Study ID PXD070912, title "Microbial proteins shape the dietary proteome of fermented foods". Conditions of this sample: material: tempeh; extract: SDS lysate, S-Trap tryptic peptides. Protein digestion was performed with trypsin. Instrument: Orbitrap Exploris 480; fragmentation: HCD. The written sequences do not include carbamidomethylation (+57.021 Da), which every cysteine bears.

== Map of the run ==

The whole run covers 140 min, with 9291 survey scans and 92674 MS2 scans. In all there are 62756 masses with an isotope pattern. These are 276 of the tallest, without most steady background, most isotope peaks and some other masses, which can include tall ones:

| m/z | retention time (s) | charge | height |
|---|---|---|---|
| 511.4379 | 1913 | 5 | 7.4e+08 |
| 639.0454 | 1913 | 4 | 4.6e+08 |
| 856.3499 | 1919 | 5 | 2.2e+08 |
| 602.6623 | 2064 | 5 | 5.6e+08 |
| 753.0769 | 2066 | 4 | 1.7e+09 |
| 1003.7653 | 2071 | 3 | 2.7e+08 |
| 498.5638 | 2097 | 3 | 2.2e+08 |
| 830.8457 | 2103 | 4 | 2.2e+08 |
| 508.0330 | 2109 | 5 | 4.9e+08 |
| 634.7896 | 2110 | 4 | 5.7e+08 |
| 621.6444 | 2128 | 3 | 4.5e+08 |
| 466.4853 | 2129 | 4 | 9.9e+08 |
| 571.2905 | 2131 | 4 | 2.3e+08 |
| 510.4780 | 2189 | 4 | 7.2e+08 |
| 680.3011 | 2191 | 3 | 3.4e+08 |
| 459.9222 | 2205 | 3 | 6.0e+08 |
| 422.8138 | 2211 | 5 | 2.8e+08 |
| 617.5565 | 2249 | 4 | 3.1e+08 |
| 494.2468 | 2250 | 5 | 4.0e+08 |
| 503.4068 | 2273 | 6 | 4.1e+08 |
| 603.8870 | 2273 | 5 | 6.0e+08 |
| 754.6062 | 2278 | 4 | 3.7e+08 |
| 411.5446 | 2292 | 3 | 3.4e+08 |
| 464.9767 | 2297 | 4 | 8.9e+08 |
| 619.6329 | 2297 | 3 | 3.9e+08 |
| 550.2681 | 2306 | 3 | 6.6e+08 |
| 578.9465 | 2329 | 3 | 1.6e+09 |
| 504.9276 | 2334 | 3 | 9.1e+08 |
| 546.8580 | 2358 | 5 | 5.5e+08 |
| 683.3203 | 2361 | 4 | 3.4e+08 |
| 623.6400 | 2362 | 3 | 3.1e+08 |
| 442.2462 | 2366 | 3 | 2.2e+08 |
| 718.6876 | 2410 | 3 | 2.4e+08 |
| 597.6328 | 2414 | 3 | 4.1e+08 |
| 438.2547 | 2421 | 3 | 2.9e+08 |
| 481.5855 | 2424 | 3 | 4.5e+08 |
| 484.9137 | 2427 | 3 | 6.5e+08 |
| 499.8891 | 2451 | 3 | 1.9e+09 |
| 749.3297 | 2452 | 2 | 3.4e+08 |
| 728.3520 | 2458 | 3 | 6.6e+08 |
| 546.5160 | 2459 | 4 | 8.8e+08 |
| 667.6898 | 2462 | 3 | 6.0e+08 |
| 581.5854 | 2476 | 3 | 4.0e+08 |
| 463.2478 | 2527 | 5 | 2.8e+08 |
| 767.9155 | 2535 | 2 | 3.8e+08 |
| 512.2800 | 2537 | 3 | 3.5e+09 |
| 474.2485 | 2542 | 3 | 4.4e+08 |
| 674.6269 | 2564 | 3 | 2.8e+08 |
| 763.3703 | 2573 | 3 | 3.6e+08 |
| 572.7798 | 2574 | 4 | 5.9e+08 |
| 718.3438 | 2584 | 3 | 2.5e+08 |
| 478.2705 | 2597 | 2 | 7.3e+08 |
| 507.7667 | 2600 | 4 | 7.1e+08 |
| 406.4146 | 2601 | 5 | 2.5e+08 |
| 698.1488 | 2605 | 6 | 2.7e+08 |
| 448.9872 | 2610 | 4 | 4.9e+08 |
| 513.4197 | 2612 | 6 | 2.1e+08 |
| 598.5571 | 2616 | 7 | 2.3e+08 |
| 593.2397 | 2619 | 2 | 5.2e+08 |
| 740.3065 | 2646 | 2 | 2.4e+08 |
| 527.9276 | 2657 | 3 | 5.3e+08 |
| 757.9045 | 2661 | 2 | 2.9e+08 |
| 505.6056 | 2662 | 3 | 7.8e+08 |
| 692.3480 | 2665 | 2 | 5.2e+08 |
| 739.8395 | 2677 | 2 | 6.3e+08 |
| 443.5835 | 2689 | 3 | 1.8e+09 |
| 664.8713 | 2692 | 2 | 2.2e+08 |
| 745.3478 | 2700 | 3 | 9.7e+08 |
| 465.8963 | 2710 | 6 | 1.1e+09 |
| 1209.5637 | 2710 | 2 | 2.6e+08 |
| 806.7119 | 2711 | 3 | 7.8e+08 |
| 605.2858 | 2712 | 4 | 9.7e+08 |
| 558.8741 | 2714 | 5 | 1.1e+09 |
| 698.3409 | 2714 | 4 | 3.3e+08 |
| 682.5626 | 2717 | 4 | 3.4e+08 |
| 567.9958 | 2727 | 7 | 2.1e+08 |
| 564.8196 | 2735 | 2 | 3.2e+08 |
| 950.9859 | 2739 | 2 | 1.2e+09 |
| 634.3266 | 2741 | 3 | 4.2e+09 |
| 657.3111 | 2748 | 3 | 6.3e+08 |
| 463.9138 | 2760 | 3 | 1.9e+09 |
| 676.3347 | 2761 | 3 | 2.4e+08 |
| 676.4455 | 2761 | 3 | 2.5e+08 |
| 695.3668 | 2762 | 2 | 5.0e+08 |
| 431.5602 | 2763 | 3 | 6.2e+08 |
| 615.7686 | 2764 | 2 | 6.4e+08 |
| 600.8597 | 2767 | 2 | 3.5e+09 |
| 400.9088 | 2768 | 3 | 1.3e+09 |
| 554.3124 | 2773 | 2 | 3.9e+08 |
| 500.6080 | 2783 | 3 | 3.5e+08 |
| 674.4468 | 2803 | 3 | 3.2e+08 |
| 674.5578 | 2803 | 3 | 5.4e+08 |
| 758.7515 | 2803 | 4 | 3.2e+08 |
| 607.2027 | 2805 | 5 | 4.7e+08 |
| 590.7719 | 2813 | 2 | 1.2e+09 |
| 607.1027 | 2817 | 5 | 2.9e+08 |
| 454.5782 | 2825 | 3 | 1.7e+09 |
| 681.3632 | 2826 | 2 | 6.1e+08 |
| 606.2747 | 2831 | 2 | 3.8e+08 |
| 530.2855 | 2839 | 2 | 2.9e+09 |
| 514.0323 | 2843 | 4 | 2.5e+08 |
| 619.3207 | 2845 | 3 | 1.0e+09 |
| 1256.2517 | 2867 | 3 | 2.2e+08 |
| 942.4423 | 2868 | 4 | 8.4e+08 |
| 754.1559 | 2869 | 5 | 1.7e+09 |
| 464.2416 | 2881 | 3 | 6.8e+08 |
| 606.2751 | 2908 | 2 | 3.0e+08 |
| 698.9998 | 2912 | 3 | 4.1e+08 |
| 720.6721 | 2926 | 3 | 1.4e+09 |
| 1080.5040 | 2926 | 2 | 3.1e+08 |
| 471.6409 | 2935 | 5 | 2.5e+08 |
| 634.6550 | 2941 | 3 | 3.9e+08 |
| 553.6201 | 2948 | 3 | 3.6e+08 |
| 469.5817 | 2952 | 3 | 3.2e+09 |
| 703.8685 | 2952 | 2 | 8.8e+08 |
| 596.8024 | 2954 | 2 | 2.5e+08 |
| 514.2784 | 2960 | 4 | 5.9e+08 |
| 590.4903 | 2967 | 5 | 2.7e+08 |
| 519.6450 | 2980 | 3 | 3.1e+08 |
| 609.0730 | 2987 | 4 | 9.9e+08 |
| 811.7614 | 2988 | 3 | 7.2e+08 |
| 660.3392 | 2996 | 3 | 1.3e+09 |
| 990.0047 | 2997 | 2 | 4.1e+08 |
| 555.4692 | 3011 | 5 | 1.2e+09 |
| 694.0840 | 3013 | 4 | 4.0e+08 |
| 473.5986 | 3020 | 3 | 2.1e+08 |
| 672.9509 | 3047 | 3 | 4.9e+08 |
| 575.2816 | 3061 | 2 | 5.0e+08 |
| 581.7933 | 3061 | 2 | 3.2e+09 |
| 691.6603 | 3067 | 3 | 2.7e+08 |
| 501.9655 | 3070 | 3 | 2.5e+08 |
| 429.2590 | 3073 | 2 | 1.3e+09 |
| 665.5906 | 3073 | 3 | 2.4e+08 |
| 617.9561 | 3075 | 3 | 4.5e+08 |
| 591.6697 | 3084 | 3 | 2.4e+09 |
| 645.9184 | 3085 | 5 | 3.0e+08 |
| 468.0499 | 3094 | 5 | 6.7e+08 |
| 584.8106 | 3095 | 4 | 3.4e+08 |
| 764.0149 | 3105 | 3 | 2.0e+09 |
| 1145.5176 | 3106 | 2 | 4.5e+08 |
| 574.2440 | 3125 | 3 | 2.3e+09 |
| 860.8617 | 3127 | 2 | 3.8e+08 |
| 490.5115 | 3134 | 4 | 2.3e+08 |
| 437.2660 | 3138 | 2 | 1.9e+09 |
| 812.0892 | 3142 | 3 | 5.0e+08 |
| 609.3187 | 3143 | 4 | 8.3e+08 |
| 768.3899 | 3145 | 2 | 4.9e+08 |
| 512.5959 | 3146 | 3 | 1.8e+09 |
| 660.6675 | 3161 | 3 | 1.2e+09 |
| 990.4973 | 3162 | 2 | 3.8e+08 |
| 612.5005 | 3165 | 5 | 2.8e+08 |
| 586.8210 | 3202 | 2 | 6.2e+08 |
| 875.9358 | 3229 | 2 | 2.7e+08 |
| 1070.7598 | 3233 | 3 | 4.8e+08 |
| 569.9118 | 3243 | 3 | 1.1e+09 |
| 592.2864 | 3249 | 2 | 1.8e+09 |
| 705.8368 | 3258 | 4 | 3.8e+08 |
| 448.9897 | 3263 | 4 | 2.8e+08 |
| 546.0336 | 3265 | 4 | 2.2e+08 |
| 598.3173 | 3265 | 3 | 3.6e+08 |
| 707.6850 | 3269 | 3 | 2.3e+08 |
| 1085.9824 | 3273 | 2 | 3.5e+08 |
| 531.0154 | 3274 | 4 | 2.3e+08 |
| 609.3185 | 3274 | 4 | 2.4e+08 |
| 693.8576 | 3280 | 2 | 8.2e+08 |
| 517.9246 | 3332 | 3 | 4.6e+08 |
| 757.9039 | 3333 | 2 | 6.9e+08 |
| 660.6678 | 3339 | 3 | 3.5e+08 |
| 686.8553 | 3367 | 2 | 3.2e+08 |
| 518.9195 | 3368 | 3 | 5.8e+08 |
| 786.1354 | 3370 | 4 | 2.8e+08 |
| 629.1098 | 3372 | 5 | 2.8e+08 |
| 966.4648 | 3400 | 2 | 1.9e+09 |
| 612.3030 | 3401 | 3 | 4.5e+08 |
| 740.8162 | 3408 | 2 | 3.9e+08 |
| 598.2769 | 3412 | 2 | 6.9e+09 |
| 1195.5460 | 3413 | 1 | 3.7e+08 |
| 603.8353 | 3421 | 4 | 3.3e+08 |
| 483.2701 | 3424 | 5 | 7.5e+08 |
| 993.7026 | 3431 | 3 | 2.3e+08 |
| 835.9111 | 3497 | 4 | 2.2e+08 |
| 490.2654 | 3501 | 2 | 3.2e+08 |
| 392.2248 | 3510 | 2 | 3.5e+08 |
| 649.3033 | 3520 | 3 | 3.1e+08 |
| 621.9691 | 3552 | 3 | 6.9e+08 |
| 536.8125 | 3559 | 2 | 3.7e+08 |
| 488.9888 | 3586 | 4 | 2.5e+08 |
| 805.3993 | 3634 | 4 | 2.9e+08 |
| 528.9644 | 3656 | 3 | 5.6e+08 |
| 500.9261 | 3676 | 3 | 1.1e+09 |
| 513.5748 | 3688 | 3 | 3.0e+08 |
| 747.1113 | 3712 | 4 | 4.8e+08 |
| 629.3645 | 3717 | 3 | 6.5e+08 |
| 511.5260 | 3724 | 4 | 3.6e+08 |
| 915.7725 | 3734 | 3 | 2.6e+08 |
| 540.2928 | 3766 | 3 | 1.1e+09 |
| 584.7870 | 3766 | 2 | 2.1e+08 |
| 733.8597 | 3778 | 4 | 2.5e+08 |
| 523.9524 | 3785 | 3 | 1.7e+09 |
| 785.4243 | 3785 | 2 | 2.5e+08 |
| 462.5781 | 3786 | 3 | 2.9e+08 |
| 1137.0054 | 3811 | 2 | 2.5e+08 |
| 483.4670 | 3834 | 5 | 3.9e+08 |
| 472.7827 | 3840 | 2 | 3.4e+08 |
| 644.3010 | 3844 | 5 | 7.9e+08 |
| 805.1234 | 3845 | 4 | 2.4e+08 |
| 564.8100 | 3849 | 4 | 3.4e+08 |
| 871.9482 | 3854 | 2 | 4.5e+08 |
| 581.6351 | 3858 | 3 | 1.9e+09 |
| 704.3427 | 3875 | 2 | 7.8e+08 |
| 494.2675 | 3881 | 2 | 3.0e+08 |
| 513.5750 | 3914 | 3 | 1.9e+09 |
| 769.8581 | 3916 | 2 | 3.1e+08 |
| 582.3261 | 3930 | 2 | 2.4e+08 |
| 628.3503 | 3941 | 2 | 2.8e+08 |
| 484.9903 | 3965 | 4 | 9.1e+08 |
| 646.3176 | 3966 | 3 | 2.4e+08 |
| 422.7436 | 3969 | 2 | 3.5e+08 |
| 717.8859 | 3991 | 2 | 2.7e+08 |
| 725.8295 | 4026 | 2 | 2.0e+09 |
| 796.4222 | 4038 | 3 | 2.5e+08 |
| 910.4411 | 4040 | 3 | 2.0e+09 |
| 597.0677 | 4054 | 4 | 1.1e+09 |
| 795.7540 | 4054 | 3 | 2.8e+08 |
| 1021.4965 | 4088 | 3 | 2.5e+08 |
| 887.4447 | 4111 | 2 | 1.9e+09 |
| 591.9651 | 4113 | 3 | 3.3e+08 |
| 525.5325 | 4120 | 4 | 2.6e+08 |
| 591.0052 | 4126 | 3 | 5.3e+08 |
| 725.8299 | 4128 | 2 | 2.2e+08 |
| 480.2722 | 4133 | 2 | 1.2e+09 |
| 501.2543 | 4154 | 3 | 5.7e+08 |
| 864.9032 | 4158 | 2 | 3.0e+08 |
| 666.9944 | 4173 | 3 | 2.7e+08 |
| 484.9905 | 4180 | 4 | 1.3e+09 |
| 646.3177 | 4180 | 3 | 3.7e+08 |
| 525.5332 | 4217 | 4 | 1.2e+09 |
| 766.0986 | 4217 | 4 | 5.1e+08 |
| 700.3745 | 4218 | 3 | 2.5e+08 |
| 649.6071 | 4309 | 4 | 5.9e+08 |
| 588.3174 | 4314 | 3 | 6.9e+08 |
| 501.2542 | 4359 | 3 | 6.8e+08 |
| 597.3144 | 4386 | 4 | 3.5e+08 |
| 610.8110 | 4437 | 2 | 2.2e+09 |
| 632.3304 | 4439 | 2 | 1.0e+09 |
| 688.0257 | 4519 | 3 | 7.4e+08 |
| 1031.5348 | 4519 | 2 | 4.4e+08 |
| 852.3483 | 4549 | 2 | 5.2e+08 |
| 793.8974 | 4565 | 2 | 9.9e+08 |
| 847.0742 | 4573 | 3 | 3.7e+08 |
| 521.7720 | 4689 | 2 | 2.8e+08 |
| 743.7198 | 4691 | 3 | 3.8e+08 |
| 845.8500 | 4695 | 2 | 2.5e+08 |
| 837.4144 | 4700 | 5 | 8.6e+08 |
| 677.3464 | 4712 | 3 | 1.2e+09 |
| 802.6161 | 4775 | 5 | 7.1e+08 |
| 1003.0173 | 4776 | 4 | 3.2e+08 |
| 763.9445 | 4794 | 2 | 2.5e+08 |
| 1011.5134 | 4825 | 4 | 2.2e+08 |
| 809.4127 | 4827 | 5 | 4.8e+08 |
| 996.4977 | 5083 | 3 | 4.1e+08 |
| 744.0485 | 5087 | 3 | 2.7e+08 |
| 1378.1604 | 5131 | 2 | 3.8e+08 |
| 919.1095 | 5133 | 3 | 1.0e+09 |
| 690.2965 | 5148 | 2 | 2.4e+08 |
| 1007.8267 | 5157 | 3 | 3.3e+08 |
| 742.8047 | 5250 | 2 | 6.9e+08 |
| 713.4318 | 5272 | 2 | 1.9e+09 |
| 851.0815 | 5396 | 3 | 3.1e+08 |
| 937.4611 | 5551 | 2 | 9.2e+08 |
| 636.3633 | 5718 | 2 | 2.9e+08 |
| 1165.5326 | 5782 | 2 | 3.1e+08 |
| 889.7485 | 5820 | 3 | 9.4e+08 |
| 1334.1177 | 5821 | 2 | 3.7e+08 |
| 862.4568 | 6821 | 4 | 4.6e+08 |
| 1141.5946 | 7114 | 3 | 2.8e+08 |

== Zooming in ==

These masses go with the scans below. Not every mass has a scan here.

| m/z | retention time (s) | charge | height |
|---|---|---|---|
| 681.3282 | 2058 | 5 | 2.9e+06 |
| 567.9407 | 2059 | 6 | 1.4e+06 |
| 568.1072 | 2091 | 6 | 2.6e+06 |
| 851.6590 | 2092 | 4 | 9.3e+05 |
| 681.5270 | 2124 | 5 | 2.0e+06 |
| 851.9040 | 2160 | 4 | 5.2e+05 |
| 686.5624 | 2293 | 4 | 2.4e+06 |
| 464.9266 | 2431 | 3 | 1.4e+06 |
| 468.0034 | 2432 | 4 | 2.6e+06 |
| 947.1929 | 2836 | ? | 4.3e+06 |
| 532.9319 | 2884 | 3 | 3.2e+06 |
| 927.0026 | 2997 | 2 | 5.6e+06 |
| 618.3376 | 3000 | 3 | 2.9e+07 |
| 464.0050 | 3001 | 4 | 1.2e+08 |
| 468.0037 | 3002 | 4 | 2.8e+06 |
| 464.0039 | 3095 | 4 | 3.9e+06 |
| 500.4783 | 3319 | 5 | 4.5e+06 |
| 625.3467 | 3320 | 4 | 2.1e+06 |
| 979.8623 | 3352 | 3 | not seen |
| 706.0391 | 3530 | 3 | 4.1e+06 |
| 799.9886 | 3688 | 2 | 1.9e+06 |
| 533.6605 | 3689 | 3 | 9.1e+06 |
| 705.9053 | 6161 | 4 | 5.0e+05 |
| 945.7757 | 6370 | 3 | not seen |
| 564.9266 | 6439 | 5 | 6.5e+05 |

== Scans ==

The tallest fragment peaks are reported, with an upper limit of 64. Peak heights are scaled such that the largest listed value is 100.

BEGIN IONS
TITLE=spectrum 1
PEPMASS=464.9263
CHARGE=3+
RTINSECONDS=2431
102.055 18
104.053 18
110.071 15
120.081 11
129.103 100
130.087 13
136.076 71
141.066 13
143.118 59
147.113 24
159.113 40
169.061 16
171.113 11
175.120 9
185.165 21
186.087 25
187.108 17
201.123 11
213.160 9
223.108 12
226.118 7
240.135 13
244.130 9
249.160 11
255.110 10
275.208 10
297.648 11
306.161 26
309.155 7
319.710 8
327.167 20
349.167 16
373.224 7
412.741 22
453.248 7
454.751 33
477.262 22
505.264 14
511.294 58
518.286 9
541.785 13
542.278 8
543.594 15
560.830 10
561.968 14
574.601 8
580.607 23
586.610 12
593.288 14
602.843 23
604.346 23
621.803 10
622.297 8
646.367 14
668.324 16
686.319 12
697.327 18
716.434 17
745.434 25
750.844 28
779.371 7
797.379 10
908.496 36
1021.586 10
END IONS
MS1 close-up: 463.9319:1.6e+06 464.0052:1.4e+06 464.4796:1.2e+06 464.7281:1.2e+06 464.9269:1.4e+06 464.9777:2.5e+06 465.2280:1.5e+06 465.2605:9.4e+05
Annotation:
- y1-H2O+, 129.10
- Imm-Y, 136.08
- y9++, 511.29
- y8+, 908.50
- y8++, 454.75
- y7+, 745.43
- b2+, 186.09
- y1+, 147.11
- y11++, 604.35
- y2-NH3+, 187.11
- b2-NH3+, 169.06
- y6+, 646.37
- y1-NH3+, 130.09
- y9+, 1021.59
- y10++, 560.83
- b3-H2O+, 255.11
- y7++, 373.22
Top candidate: ANSVIYVTRGQGK (99%)

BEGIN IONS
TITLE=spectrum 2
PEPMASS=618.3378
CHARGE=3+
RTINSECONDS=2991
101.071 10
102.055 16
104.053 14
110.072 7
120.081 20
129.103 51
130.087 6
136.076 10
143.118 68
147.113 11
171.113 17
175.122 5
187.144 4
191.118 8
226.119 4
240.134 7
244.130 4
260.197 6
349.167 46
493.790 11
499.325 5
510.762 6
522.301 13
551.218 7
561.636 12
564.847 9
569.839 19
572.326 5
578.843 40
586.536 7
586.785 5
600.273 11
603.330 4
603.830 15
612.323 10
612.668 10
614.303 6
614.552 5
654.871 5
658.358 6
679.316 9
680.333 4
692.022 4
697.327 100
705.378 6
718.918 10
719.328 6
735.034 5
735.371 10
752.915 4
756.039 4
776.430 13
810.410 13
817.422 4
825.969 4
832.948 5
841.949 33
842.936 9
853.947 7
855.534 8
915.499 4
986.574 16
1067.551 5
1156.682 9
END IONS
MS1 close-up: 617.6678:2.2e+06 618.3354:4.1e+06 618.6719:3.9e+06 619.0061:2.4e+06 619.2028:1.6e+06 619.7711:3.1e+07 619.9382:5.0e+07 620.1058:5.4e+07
Annotation:
- y7+, 697.33
- a2+, 143.12
- y1-H2O+, 129.10
- b10++, 578.84
- y15++, 841.95
- b10-H2O++, 569.84
- b2+, 171.11
- Imm-E, 102.06
- Imm-M, 104.05
- b9++, 522.30
- y14++, 776.43
- y8+, 810.41
- y15+++, 561.64
- y1+, 147.11
- y6+, 600.27
- prec-NH3+++, 612.67
- y13++, 718.92
- y7-H2O+, 679.32
- b10+, 1156.68
- Imm-H, 110.07
- internal PGGHSD, 551.22
- b16++, 853.95
- b6+, 658.36
- y1-NH3+, 130.09
- y15-H2O++, 832.95
- internal KIKE, 499.33
- y12++, 654.87
- y10+, 1067.55
- y2-H2O+, 244.13
- b8+, 915.50
- b14++, 752.92
Top candidate: GIMDKIKEKLPGGHSDK (99%)

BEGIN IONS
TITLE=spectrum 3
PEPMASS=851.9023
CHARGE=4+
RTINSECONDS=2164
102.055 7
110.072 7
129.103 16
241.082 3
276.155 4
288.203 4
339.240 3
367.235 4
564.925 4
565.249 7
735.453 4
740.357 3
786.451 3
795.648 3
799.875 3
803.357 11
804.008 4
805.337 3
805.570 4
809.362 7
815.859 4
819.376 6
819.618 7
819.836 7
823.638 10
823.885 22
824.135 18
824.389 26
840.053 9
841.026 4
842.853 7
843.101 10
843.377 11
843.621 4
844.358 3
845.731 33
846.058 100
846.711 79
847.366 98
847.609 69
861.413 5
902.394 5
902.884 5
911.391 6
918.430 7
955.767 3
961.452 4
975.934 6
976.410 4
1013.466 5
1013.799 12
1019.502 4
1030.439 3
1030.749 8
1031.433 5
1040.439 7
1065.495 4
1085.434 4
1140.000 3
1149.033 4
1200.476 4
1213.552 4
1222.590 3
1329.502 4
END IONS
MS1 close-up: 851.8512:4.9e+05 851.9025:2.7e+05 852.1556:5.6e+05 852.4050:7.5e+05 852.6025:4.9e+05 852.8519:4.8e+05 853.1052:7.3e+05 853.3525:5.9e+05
Annotation:
- y7+, 824.39
- y32++++ isotope, 823.89
- y32++++ 2nd isotope, 824.14
- y1-H2O+, 129.10
- y29+++ isotope, 1013.80
- y32++++, 823.64
- Imm-H, 110.07
- Imm-E, 102.06
- y29+++, 1013.47
- y2+, 276.16
- y20++, 1065.50
- b4+, 367.24
- y8+, 961.45
- b21-H2O++, 1019.50
- a4+, 339.24
- b25++, 1222.59
Top candidate: LPGVGGGN(+0.98)NNKEHAHTTTAPTTATN(+0.98)HPADQHEK (10%); else LPGVGGGNN(+0.98)NKEHAHTTTAPTTATN(+0.98)HPADQHEK (10%); else LPGVGGGNNN(+0.98)KEHAHTTTAPTTATN(+0.98)HPADQHEK (10%); else LPGVGGGN(+0.98)N(+0.98)NKEHAHTTTAPTTATNHPADQHEK (5%)

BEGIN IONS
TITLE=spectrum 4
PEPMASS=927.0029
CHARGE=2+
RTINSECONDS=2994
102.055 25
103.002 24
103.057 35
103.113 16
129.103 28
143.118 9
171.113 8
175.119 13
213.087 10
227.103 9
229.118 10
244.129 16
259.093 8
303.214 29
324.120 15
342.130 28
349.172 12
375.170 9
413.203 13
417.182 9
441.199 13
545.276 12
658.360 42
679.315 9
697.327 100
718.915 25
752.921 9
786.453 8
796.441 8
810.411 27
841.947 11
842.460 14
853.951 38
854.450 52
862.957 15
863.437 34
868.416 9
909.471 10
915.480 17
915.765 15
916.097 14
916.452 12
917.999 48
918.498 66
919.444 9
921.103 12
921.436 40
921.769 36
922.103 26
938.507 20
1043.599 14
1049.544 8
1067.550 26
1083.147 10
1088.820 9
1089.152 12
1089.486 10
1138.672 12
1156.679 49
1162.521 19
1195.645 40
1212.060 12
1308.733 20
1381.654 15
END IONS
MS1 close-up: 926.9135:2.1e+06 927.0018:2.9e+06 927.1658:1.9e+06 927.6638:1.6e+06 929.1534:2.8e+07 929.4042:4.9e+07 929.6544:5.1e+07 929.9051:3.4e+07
The same neutral mass as scan 2, at another charge and at about the same time. Shared peaks include scan 2's b10+, b14++, b16++, y7+, y8+, y10+, y13++ and y15++.
Annotation:
- y7+, 697.33
- prec-NH3++, 918.50
- b16++ isotope, 854.45
- b10+, 1156.68
- prec-H2O++, 918.00
- b6+, 658.36
- y11+, 1195.65
- b16++, 853.95
- y1-H2O+, 129.10
- y8+, 810.41
- y10+, 1067.55
- Imm-E, 102.06
- y13++, 718.92
- y12+, 1308.73
- y9+, 938.51
- y2-H2O+, 244.13
- b9+, 1043.60
- b10-H2O+, 1138.67
- y3+, 349.17
- b5+, 545.28
- y15++, 841.95
- y7-H2O+, 679.32
- internal MDK, 375.17
- b14++, 752.92
- b4+, 417.18
- a2+, 143.12
- b2+, 171.11
- b7+, 786.45
- b15++, 796.44
- y10-H2O+, 1049.54
Top candidate: GIMDKIKEKLPGGHSDK (99%)

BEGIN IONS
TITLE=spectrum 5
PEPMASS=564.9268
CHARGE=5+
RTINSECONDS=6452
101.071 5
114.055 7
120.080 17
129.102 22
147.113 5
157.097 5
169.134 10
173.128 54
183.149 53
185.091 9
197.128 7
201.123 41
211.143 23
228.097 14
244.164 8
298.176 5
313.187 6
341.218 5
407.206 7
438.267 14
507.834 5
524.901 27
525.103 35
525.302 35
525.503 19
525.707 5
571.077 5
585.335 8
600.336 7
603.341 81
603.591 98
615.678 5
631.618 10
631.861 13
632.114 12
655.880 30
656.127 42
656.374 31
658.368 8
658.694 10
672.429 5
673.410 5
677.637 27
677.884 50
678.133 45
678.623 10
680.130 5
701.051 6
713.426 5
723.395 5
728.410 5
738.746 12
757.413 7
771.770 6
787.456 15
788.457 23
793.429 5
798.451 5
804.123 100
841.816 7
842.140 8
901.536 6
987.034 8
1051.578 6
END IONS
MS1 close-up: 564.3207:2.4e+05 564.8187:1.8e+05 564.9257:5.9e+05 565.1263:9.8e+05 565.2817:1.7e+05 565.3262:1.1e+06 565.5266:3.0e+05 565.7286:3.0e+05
Annotation:
- y21+++, 804.12
- a2+, 173.13
- b2+, 201.12
- y23^5 isotope, 525.10
- y23^5 2nd isotope, 525.30
- y23^5, 524.90
- y1-H2O+, 129.10
- y23^5 3rd isotope, 525.50
- Imm-F, 120.08
- y4+, 438.27
- y19+++, 738.75
- y17++, 987.03
- y5+, 585.34
- y2+, 244.16
- y22+++, 841.82
- internal QAL, 313.19
- y20+++, 771.77
- y18+++, 701.05
- Imm-Q, 101.07
- y3+, 341.22
- b3+, 298.18
- y6+, 713.43
- y1+, 147.11
Top candidate: ISPLPVLKEIFRTDGEQALKFPPPK (99%)

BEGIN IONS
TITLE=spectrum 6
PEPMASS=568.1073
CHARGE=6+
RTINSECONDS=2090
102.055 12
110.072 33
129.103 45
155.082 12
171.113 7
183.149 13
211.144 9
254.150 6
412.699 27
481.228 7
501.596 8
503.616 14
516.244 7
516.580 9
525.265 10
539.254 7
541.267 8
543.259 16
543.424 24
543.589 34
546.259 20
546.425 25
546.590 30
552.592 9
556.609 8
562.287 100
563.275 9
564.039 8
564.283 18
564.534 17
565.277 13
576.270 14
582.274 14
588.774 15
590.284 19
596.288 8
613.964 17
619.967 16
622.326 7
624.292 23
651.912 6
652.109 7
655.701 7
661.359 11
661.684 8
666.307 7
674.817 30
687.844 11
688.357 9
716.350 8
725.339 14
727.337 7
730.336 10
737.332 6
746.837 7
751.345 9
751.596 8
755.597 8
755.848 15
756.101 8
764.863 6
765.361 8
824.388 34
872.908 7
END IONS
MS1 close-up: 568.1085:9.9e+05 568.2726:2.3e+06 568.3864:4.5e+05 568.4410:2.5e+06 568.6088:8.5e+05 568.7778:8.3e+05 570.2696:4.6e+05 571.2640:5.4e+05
Annotation:
- y1-H2O+, 129.10
- y7+, 824.39
- Imm-H, 110.07
- y12++, 674.82
- y7++, 412.70
- y11++, 624.29
- b19+++, 619.97
- y10++, 588.77
- y13++, 725.34
- a2+, 183.15
- Imm-E, 102.06
- b2+, 211.14
- y14+++ isotope, 516.58
- b18+++, 596.29
- y14-NH3++, 765.36
- y8++, 481.23
- y14+++, 516.24
- y12-NH3++, 666.31
- y6+, 727.34
- y14-H2O++, 764.86
- internal PGV, 254.15
Top candidate: LPGVGGGNN(+0.98)NKEHAHTTTAPTTATNHPADQHEK (25%); else LPGVGGGN(+0.98)NNKEHAHTTTAPTTATNHPADQHEK (25%); else LPGVGGGNNN(+0.98)KEHAHTTTAPTTATNHPADQHEK (25%); else LPGVGGGNNNKEHAHTTTAPTTATNHPADQHEK at M+1 (10%)

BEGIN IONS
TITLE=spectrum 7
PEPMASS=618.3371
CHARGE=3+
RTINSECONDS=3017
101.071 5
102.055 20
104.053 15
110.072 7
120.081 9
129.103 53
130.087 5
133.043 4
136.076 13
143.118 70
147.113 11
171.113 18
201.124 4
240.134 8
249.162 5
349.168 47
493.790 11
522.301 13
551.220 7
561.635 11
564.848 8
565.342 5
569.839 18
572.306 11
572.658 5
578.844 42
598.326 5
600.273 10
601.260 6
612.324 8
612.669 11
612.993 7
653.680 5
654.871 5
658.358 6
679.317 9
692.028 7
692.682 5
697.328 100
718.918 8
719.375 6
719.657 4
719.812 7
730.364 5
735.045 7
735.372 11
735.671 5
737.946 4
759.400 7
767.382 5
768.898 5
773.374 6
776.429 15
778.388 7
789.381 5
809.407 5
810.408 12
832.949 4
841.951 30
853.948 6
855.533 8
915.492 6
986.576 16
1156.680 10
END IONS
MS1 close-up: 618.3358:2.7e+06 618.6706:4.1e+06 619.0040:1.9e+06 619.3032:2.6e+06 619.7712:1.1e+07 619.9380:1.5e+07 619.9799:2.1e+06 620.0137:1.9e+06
Same neutral mass as scan 4, in a different charge state and at about the same time. Recurring here: that scan's b6+, b10+, b16++, y3+, y7+, y8+, y13++ and y15++.
Annotation:
- y7+, 697.33
- a2+, 143.12
- y1-H2O+, 129.10
- y3+, 349.17
- b10++, 578.84
- y15++, 841.95
- Imm-E, 102.06
- b2+, 171.11
- b10-H2O++, 569.84
- Imm-M, 104.05
- y14++, 776.43
- b9++, 522.30
- y8+, 810.41
- prec-NH3+++, 612.67
- y1+, 147.11
- y15+++, 561.64
- b10+, 1156.68
- y6+, 600.27
- y7-H2O+, 679.32
- y13++, 718.92
- internal PGGHSD, 551.22
- Imm-H, 110.07
- b8+, 915.49
- b6+, 658.36
- b16++, 853.95
- y12++, 654.87
- y1-NH3+, 130.09
- y11++, 598.33
- y15-H2O++, 832.95
Top candidate: GIMDKIKEKLPGGHSDK (99%)

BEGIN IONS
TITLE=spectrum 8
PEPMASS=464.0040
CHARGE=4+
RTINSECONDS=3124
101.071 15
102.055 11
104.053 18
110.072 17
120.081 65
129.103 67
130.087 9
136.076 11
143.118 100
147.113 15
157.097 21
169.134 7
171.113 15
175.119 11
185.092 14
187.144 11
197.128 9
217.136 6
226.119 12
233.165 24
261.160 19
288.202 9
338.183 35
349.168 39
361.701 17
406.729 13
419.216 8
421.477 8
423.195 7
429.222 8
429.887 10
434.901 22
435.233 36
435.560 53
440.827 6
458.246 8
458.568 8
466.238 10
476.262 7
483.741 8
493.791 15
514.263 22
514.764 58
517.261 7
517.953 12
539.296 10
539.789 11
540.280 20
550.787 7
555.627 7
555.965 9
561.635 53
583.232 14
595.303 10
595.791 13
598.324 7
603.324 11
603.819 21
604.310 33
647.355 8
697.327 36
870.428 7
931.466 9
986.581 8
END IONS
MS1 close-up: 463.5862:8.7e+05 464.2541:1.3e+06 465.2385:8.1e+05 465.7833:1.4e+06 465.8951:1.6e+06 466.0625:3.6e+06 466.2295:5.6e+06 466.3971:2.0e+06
Same neutral mass as scan 7, in a different charge state, but 2 min later. The peaks in common include that scan's b2+, y1+, y3+, y7+, y11++ and y15+++.
Annotation:
- a2+, 143.12
- y1-H2O+, 129.10
- y15+++, 561.64
- y3+, 349.17
- y7+, 697.33
- Imm-M, 104.05
- Imm-H, 110.07
- b2+, 171.11
- y1+, 147.11
- y14+++, 517.95
- Imm-E, 102.06
- y1-NH3+, 130.09
- y15++++, 421.48
- b8++, 458.25
- y11++, 598.32
Top candidate: GIMDKIKEKLPGGHSDK (90%)

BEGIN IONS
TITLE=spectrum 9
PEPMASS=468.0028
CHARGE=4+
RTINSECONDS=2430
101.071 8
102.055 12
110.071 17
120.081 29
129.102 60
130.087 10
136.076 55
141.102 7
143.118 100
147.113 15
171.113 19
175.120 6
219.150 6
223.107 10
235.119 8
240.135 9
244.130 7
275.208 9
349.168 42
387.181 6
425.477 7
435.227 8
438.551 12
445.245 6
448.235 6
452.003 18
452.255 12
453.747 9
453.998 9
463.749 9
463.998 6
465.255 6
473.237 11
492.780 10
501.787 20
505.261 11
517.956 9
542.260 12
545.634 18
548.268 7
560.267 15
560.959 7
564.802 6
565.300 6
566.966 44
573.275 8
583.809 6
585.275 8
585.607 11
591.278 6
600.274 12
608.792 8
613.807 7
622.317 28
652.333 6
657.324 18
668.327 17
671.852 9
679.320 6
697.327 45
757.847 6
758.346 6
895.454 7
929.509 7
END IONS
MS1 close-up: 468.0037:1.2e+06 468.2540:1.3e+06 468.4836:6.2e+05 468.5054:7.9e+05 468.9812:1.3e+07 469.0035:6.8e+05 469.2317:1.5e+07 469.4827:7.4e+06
Compared with scan 2, the neutral mass is about 15.99 Da heavier. Shared peaks include scan 2's b2+, y1+, y6+ and y7+. Moved by the same mass, divided by the ion's charge: that scan's y15+++ to 566.97.
Annotation:
- a2+, 143.12
- y1-H2O+, 129.10
- y7+, 697.33
- y15+++, 566.97
- y3+, 349.17
- b2+, 171.11
- b6-NH3+, 657.32
- prec-CH4SO++++, 452.00
- Imm-H, 110.07
- y1+, 147.11
- Imm-E, 102.06
- prec-CH4SO++++ isotope, 452.26
- y6+, 600.27
- y1-NH3+, 130.09
- y16++++ isotope, 454.00
- y14+++, 517.96
- prec-NH3++++, 463.75
- y16++++, 453.75
- y15++++, 425.48
- y2-H2O+, 244.13
- y7-H2O+, 679.32
- prec-NH3++++ isotope, 464.00
Top candidate: GIM(+15.99)DKIKEKLPGGHSDK (90%)

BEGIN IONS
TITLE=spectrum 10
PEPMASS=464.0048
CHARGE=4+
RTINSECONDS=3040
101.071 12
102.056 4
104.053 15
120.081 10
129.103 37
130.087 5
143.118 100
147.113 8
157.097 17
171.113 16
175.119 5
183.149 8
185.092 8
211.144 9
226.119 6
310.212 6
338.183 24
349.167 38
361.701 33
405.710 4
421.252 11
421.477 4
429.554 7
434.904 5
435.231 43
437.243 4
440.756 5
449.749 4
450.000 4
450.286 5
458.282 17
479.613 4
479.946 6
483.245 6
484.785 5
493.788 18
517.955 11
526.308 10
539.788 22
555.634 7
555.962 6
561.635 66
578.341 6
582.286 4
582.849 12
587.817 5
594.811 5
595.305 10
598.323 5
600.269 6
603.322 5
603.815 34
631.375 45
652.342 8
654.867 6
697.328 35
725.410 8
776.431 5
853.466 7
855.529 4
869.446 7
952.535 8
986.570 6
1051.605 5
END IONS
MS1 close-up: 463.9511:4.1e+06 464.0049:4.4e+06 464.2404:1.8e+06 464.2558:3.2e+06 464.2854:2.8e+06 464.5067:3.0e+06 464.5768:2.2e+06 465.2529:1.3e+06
Same neutral mass as scan 7, in a different charge state and at about the same time. The peaks in common include that scan's b2+, y1+, y6+, y7+, y11++, y12++, y14++ and y15+++.
Annotation:
- a2+, 143.12
- y15+++, 561.64
- y1-H2O+, 129.10
- y7+, 697.33
- b2+, 171.11
- Imm-M, 104.05
- y14+++, 517.96
- y1+, 147.11
- y6+, 600.27
- y13+++ isotope, 479.95
- y12++, 654.87
- y11++, 598.32
- y14++, 776.43
- y1-NH3+, 130.09
- Imm-E, 102.06
- y16++++ isotope, 450.00
- y16++++, 449.75
- y13+++, 479.61
- y15++++, 421.48
- y8++, 405.71
Top candidate: GIMDKIKEKLPGGHSDK (99%)

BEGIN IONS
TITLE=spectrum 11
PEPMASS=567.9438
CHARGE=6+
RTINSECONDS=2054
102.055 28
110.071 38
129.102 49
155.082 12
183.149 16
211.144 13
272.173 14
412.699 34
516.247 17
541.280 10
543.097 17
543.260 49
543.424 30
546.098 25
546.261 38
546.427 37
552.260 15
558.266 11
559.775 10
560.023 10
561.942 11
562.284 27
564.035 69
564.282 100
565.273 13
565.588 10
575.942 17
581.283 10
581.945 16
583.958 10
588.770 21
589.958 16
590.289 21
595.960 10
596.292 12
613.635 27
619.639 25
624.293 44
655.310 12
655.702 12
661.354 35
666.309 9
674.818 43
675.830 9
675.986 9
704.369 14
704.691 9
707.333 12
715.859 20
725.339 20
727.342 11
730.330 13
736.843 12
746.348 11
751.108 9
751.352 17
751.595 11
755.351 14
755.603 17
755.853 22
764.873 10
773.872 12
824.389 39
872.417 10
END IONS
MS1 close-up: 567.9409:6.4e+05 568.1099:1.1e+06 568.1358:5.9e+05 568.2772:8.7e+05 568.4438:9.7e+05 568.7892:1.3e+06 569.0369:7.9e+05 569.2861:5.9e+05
Annotation:
- y1-H2O+, 129.10
- y11++, 624.29
- y12++, 674.82
- y7+, 824.39
- Imm-H, 110.07
- y7++, 412.70
- Imm-E, 102.06
- b17+++, 562.28
- b19+++, 619.64
- y10++, 588.77
- y13++, 725.34
- y14+++, 516.25
- a2+, 183.15
- b2+, 211.14
- b18+++ isotope, 596.29
- y14++, 773.87
- y6+, 727.34
- b18+++, 595.96
- y4+, 541.28
- y12-NH3++, 666.31
Top candidate: LPGVGGGNNNKEHAHTTTAPTTATNHPADQHEK (90%)

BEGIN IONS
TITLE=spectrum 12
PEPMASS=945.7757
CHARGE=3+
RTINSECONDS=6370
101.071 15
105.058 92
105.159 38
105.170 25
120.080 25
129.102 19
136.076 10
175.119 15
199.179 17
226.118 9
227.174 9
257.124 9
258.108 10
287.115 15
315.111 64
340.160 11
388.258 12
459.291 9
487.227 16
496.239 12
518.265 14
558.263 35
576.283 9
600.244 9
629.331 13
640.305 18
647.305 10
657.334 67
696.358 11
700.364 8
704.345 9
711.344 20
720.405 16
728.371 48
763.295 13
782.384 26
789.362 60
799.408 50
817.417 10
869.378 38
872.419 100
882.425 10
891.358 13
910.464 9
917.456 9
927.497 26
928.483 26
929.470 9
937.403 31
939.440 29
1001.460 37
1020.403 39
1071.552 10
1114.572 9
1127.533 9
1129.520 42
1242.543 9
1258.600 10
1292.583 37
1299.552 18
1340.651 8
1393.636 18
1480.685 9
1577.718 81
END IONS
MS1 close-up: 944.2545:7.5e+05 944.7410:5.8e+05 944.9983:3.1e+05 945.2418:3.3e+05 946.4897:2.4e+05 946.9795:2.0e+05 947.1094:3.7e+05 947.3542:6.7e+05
Annotation:
- y9+, 939.44
- Imm-F, 120.08
- y1-H2O+, 129.10
- y13+, 1299.55
- a2+, 199.18
- Imm-Q, 101.07
- y4+, 496.24
- y6+, 696.36
- y8+, 882.43
- Imm-Y, 136.08
- b2+, 227.17
- y12+, 1242.54
Top candidate: IIPSFMLQGGDFTQGN(+0.98)GMGGESIYGEK at M+1 (80%)

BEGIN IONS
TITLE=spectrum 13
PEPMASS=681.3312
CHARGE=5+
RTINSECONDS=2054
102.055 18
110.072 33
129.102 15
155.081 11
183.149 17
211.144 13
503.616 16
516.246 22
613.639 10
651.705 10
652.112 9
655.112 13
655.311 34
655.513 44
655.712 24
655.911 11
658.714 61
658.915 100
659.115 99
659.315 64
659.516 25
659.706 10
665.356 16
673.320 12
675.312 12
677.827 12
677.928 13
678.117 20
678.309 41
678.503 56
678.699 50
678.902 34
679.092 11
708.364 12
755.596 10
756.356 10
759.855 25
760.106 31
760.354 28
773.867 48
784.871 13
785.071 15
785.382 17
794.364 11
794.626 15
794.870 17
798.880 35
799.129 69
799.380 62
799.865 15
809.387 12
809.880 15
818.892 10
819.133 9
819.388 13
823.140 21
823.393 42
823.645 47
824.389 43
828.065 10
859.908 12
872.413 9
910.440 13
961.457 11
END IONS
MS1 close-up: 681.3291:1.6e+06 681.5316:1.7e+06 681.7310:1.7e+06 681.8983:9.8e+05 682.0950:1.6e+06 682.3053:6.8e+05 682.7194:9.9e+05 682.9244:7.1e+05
Same neutral mass as scan 11, at another charge and at about the same time. The peaks in common include that scan's b2+, y7+, y14++ and y14+++.
Annotation:
- y32^5 isotope, 658.92
- y32^5 2nd isotope, 659.12
- y32^5 3rd isotope, 659.32
- y32^5, 658.71
- y14++, 773.87
- y7+, 824.39
- Imm-H, 110.07
- y14+++, 516.25
- Imm-E, 102.06
- a2+, 183.15
- y1-H2O+, 129.10
- y17++, 910.44
- prec-NH3^5, 677.93
- b2+, 211.14
- y16++, 859.91
- y15++, 809.39
- y8+, 961.46
Top candidate: LPGVGGGNNNKEHAHTTTAPTTATNHPADQHEK (60%)

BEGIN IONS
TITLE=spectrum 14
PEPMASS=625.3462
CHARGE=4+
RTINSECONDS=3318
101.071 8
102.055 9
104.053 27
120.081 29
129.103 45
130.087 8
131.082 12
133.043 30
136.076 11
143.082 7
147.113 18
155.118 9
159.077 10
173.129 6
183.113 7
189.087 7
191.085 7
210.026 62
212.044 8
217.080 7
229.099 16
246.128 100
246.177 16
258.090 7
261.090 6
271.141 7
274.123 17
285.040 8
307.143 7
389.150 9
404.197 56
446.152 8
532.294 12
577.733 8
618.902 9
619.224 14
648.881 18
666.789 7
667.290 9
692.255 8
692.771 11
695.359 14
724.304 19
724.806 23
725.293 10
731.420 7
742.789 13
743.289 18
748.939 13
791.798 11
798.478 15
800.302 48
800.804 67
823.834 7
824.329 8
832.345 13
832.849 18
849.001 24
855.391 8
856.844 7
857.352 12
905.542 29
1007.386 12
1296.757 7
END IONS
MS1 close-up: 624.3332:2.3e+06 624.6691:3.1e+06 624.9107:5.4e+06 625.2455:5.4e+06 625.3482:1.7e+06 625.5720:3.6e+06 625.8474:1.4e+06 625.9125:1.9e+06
Annotation:
- y1-H2O+, 129.10
- y16++, 905.54
- Imm-M, 104.05
- y15++, 849.00
- y11++, 648.88
- y1+, 147.11
- y14++, 798.48
- y13++, 748.94
- a2+, 131.08
- b2+, 159.08
- Imm-E, 102.06
- y1-NH3+, 130.09
- y11+, 1296.76
Top candidate: ASMENGVLTVTVPKEEVKKPDVK (90%)

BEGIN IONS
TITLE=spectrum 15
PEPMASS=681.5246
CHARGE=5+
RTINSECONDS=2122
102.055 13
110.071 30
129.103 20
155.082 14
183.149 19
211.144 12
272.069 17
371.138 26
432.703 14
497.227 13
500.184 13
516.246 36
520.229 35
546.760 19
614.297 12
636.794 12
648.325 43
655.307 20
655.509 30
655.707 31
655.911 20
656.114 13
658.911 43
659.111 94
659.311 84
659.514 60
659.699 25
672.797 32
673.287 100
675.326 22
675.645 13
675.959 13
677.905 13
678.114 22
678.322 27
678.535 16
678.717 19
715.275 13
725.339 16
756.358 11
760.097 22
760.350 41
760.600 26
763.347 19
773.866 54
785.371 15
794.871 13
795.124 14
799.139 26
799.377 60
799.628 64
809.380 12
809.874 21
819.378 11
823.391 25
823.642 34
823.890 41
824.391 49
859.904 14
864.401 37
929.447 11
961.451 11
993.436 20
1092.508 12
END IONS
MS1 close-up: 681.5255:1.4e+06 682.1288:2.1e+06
Annotation:
- y32^5 isotope, 659.11
- y32^5 2nd isotope, 659.31
- y32^5 3rd isotope, 659.51
- y14++, 773.87
- y7+, 824.39
- y32^5, 658.91
- y14+++, 516.25
- Imm-H, 110.07
- prec-NH3^5, 678.11
- y1-H2O+, 129.10
- a2+, 183.15
- y13++, 725.34
- y16++, 859.90
- Imm-E, 102.06
- y15++, 809.38
- b2+, 211.14
- y8+, 961.45
- b19++, 929.45
Top candidate: LPGVGGGNN(+0.98)NKEHAHTTTAPTTATNHPADQHEK (20%); else LPGVGGGN(+0.98)NNKEHAHTTTAPTTATNHPADQHEK (20%); else LPGVGGGNNN(+0.98)KEHAHTTTAPTTATNHPADQHEK (20%)

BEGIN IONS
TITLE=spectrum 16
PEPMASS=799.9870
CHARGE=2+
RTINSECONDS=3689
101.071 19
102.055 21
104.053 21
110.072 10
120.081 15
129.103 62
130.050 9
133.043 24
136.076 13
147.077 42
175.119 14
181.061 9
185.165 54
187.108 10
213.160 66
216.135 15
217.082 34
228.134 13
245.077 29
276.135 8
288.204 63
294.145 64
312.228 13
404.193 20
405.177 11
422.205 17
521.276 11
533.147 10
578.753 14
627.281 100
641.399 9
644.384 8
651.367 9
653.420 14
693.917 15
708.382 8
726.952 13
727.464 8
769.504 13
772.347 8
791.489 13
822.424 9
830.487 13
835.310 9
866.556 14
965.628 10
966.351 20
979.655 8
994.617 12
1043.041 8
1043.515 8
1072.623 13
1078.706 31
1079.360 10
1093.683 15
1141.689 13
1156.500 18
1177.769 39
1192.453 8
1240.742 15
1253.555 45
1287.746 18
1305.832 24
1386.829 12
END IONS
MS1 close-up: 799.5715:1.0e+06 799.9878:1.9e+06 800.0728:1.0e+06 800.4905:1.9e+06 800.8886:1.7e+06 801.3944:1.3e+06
Annotation:
- b2+, 213.16
- y2+, 294.15
- a2+, 185.17
- y1+, 147.08
- b11+, 1177.77
- b10+, 1078.71
- b12+, 1305.83
- y3-H2O+, 404.19
- Imm-Q, 101.07
- y11+, 1287.75
- y3+, 422.21
- Imm-F, 120.08
- internal SK, 216.14
- y12++, 693.92
- b12++, 653.42
- b8+, 866.56
- y9+, 1072.62
- b7+, 769.50
- y7+, 830.49
- b13++, 726.95
- b3+, 312.23
- prec-NH3++, 791.49
- internal VQ, 228.13
- y12+, 1386.83
- y3-NH3+, 405.18
- y4+, 521.28
- internal VS, 187.11
- b6+, 641.40
- y1-NH3+, 130.05
- b9+, 979.66
- y2-H2O+, 276.14
- y11++, 644.38
Top candidate: LVVSKNKPLVVQFQ (99%)

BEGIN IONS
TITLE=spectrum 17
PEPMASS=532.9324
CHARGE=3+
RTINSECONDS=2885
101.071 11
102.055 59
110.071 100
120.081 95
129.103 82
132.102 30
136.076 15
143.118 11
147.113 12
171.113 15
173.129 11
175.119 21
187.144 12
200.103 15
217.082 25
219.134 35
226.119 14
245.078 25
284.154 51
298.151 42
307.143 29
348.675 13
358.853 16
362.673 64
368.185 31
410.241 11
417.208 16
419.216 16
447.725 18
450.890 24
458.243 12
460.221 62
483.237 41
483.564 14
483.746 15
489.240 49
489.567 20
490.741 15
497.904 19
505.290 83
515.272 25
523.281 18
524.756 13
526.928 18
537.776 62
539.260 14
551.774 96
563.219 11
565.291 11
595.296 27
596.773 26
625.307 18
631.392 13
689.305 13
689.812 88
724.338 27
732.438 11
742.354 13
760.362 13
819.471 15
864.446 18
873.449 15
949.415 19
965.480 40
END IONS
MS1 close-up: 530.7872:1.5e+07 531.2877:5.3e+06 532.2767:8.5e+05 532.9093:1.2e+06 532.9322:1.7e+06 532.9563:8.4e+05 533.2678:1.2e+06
Annotation:
- Imm-H, 110.07
- b10++, 551.77
- Imm-F, 120.08
- b6++, 362.67
- Imm-E, 102.06
- b5++, 298.15
- b9+, 965.48
- y2+, 219.13
- y1+, 132.10
- b5+, 595.30
- b6+, 724.34
- prec-H2O+++, 526.93
- b8++, 447.73
- b11++, 625.31
- b7++, 419.22
- y8+, 873.45
- y7+, 760.36
- y7-H2O+, 742.35
Top candidate: ARETHELGAHFESL (99%)

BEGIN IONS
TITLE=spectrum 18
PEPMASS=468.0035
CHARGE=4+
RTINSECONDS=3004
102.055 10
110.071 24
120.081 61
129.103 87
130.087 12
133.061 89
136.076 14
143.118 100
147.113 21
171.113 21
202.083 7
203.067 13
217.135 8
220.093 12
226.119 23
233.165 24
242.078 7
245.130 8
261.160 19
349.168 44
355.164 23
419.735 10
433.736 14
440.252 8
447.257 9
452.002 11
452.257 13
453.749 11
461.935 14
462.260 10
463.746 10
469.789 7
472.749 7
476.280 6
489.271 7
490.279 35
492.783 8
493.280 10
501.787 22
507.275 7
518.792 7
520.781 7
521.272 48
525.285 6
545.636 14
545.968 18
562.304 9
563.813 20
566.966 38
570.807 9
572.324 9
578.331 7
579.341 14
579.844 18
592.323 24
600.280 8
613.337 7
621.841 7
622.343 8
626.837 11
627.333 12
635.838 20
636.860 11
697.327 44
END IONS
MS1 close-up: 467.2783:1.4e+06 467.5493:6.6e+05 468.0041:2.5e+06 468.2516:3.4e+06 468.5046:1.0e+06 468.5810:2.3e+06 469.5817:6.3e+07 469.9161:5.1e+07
The same precursor as scan 9, but 10 min later. The peaks in common include that scan's b2+, y1+, y3+, y6+, y7+, y15+++ and y16++++.
Annotation:
- a2+, 143.12
- y1-H2O+, 129.10
- y3+, 349.17
- y7+, 697.33
- y15+++, 566.97
- Imm-H, 110.07
- b2+, 171.11
- y1+, 147.11
- prec-CH4SO++++ isotope, 452.26
- y1-NH3+, 130.09
- y16++++, 453.75
- prec-CH4SO++++, 452.00
- Imm-E, 102.06
- prec-NH3++++, 463.75
- y6+, 600.28
- b10-NH3++, 578.33
Top candidate: GIM(+15.99)DKIKEKLPGGHSDK (90%)

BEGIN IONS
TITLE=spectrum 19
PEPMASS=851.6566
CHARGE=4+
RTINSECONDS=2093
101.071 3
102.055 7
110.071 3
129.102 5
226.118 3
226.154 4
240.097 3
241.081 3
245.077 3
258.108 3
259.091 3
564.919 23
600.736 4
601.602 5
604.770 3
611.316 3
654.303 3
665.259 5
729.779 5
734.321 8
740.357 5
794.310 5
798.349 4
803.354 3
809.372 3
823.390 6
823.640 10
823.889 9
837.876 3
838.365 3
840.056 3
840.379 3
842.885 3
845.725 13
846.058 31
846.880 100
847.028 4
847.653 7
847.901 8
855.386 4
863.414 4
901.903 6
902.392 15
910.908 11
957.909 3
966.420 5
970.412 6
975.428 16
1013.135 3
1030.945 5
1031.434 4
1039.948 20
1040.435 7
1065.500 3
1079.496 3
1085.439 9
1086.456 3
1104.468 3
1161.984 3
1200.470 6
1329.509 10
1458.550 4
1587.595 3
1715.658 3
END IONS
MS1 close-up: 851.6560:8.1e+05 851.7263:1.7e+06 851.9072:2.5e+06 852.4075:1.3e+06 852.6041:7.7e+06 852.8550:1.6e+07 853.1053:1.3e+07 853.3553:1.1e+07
Annotation: nothing assigned
Top candidate: no confident match

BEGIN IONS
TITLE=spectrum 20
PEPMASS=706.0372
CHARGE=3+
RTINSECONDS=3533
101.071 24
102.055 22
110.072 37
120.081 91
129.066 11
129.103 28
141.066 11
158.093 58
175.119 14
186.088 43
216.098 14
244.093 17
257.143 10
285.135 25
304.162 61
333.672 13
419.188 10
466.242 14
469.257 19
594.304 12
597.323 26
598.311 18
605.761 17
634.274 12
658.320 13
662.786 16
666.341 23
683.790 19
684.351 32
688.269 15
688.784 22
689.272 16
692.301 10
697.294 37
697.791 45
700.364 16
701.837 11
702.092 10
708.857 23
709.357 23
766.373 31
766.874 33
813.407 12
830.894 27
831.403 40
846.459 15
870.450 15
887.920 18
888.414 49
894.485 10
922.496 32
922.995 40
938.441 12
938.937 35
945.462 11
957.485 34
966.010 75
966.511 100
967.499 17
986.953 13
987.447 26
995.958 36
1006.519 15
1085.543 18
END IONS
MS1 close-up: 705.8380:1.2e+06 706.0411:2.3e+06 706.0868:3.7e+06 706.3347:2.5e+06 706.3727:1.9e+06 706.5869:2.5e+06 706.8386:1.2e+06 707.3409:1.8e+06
Annotation:
- y18++ isotope, 966.51
- y18++, 966.01
- a2+, 158.09
- b2+, 186.09
- y17++ isotope, 923.00
- y18-NH3++, 957.49
- y17++, 922.50
- y1-H2O+, 129.10
- Imm-E, 102.06
- prec-NH3+++, 700.36
- y7+, 846.46
Top candidate: NASGGSLDRDIALAEIEKEK (60%)
Probably co-isolated: HFLAQSFNTNEDTAEKLRSPDDER [z=4] - y1+ 175.12, b2+ 285.14, y2+ 304.16, y3+ 419.19, b4+ 469.26, b6+ 684.35, b8+ 945.46

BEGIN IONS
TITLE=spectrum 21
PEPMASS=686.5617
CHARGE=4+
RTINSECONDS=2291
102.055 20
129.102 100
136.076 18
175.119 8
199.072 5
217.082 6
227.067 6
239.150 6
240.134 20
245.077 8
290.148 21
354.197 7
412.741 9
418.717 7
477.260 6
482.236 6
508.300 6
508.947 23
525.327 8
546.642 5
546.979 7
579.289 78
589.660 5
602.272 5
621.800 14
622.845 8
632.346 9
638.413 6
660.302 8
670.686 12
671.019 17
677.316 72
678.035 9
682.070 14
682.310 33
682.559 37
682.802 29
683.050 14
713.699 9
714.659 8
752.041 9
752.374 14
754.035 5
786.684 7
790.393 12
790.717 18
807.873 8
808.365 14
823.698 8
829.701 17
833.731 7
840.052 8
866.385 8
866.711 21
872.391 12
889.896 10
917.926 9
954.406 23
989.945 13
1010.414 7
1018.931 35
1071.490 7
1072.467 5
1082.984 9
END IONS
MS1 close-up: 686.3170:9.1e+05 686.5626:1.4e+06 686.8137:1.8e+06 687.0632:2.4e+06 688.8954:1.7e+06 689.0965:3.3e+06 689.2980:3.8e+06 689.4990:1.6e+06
Annotation:
- y5+, 579.29
- prec-NH3++++ isotope, 682.56
- b18++, 1018.93
- prec-NH3++++, 682.31
- b17++, 954.41
- y5++, 290.15
- b2-NH3+, 240.13
- Imm-E, 102.06
- Imm-Y, 136.08
- y22+++, 829.70
- prec-H2O++++, 682.07
- b15++, 808.37
- y18++, 989.95
- y23+++, 872.39
- b16++, 889.90
- y16++, 917.93
- b19++, 1082.98
- y1+, 175.12
- y19+++, 714.66
- y18+++, 660.30
- y14++, 807.87
- y6++, 354.20
- y19++, 1071.49
- b18-NH3++, 1010.41
- y21+++, 786.68
- y7++, 418.72
- y4+, 482.24
- internal ES, 217.08
- b2-H2O+, 239.15
- b5+, 602.27
- internal ES-H2O, 199.07
Top candidate: KQESEYGSGYGGRSEYEEKPSYGR (99%)

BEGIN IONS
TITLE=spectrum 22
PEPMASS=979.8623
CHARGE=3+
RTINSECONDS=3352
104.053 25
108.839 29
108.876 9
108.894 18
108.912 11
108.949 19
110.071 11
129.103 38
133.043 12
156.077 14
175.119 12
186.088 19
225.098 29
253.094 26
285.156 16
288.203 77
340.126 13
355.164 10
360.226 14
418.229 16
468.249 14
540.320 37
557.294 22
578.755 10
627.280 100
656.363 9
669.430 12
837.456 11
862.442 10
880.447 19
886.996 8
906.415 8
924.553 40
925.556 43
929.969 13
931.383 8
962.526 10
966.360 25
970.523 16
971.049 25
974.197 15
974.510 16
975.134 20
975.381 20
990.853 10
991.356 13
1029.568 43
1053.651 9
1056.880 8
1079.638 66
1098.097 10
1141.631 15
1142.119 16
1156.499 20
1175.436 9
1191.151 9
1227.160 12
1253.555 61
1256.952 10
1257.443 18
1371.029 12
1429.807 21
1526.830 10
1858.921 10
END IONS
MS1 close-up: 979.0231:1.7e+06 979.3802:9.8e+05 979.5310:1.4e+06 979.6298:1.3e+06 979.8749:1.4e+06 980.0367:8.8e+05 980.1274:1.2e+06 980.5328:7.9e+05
Annotation:
- y10+, 1079.64
- y20++, 1029.57
- y10++, 540.32
- b6+, 557.29
- b9+, 880.45
- prec-NH3+++, 974.20
- b5-H2O+, 468.25
- b19++, 929.97
- y1+, 175.12
- Imm-H, 110.07
- b9-H2O+, 862.44
- y21++, 1098.10
- b19+, 1858.92
- b4-H2O+, 355.16
- b7+, 656.36
- y23++, 1191.15
Top candidate: (+42.01)-SGVSLAVSHPPASVGEQNVPQAGTKPKPR (60%)

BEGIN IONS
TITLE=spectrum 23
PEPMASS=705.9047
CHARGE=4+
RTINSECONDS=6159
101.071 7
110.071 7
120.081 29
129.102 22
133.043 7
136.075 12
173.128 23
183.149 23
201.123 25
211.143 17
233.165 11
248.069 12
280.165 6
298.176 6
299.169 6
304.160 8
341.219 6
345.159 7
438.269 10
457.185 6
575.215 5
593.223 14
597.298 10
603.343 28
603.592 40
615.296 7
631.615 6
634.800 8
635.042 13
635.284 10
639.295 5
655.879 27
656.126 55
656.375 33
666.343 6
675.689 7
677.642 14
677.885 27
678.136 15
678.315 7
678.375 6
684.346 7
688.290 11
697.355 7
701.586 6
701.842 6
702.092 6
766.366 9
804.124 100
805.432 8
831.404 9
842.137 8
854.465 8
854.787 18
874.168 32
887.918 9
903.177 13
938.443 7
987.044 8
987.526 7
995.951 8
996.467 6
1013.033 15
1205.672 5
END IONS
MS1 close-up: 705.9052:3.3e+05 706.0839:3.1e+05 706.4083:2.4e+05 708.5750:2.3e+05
Same neutral mass as scan 5, in a different charge state, but 5 min earlier. Shared peaks include that scan's b2+, b3+, y3+, y4+, y17++ and y21+++.
Annotation:
- y21+++, 804.12
- y23++++ isotope, 656.13
- y23++++ 2nd isotope, 656.38
- y23+++, 874.17
- Imm-F, 120.08
- y23++++, 655.88
- b2+, 201.12
- a2+, 173.13
- y1-H2O+, 129.10
- y24+++, 903.18
- y4+, 438.27
- y17++, 987.04
- Imm-Q, 101.07
- b3-H2O+, 280.17
- b3+, 298.18
- y22++++, 631.62
- y3+, 341.22
- y21++, 1205.67
Top candidate: ISPLPVLKEIFRTDGEQALKFPPPK (90%)

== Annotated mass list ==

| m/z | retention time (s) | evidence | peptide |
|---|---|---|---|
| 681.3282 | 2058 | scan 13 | LPGVGGGNNNKEHAHTTTAPTTATNHPADQHEK (uncertain) |
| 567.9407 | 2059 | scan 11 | LPGVGGGNNNKEHAHTTTAPTTATNHPADQHEK |
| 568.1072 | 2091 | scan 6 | LPGVGGGNN(+0.98)NKEHAHTTTAPTTATNHPADQHEK (only a guess) |
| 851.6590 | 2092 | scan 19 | unlabelled |
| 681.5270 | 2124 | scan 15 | LPGVGGGNN(+0.98)NKEHAHTTTAPTTATNHPADQHEK (only a guess) |
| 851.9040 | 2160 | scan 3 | LPGVGGGN(+0.98)NNKEHAHTTTAPTTATN(+0.98)HPADQHEK (only a guess) |
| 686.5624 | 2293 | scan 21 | KQESEYGSGYGGRSEYEEKPSYGR |
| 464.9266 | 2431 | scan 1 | ANSVIYVTRGQGK |
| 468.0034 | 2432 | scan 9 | GIM(+15.99)DKIKEKLPGGHSDK |
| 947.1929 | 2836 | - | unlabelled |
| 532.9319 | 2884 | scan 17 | ARETHELGAHFESL |
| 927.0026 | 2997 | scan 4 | GIMDKIKEKLPGGHSDK |
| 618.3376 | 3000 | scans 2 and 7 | GIMDKIKEKLPGGHSDK |
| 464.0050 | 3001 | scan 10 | GIMDKIKEKLPGGHSDK |
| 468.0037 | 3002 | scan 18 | GIM(+15.99)DKIKEKLPGGHSDK |
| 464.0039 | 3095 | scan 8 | GIMDKIKEKLPGGHSDK |
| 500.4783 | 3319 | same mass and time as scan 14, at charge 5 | ASMENGVLTVTVPKEEVKKPDVK |
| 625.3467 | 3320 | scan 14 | ASMENGVLTVTVPKEEVKKPDVK |
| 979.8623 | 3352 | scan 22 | (+42.01)-SGVSLAVSHPPASVGEQNVPQAGTKPKPR (uncertain) |
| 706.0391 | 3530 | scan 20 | NASGGSLDRDIALAEIEKEK (uncertain) |
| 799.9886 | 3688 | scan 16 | LVVSKNKPLVVQFQ |
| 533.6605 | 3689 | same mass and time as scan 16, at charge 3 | LVVSKNKPLVVQFQ |
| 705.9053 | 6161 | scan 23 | ISPLPVLKEIFRTDGEQALKFPPPK |
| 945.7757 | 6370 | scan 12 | IIPSFMLQGGDFTQGN(+0.98)GMGGESIYGEK at M+1 (uncertain) |
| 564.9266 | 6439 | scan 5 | ISPLPVLKEIFRTDGEQALKFPPPK |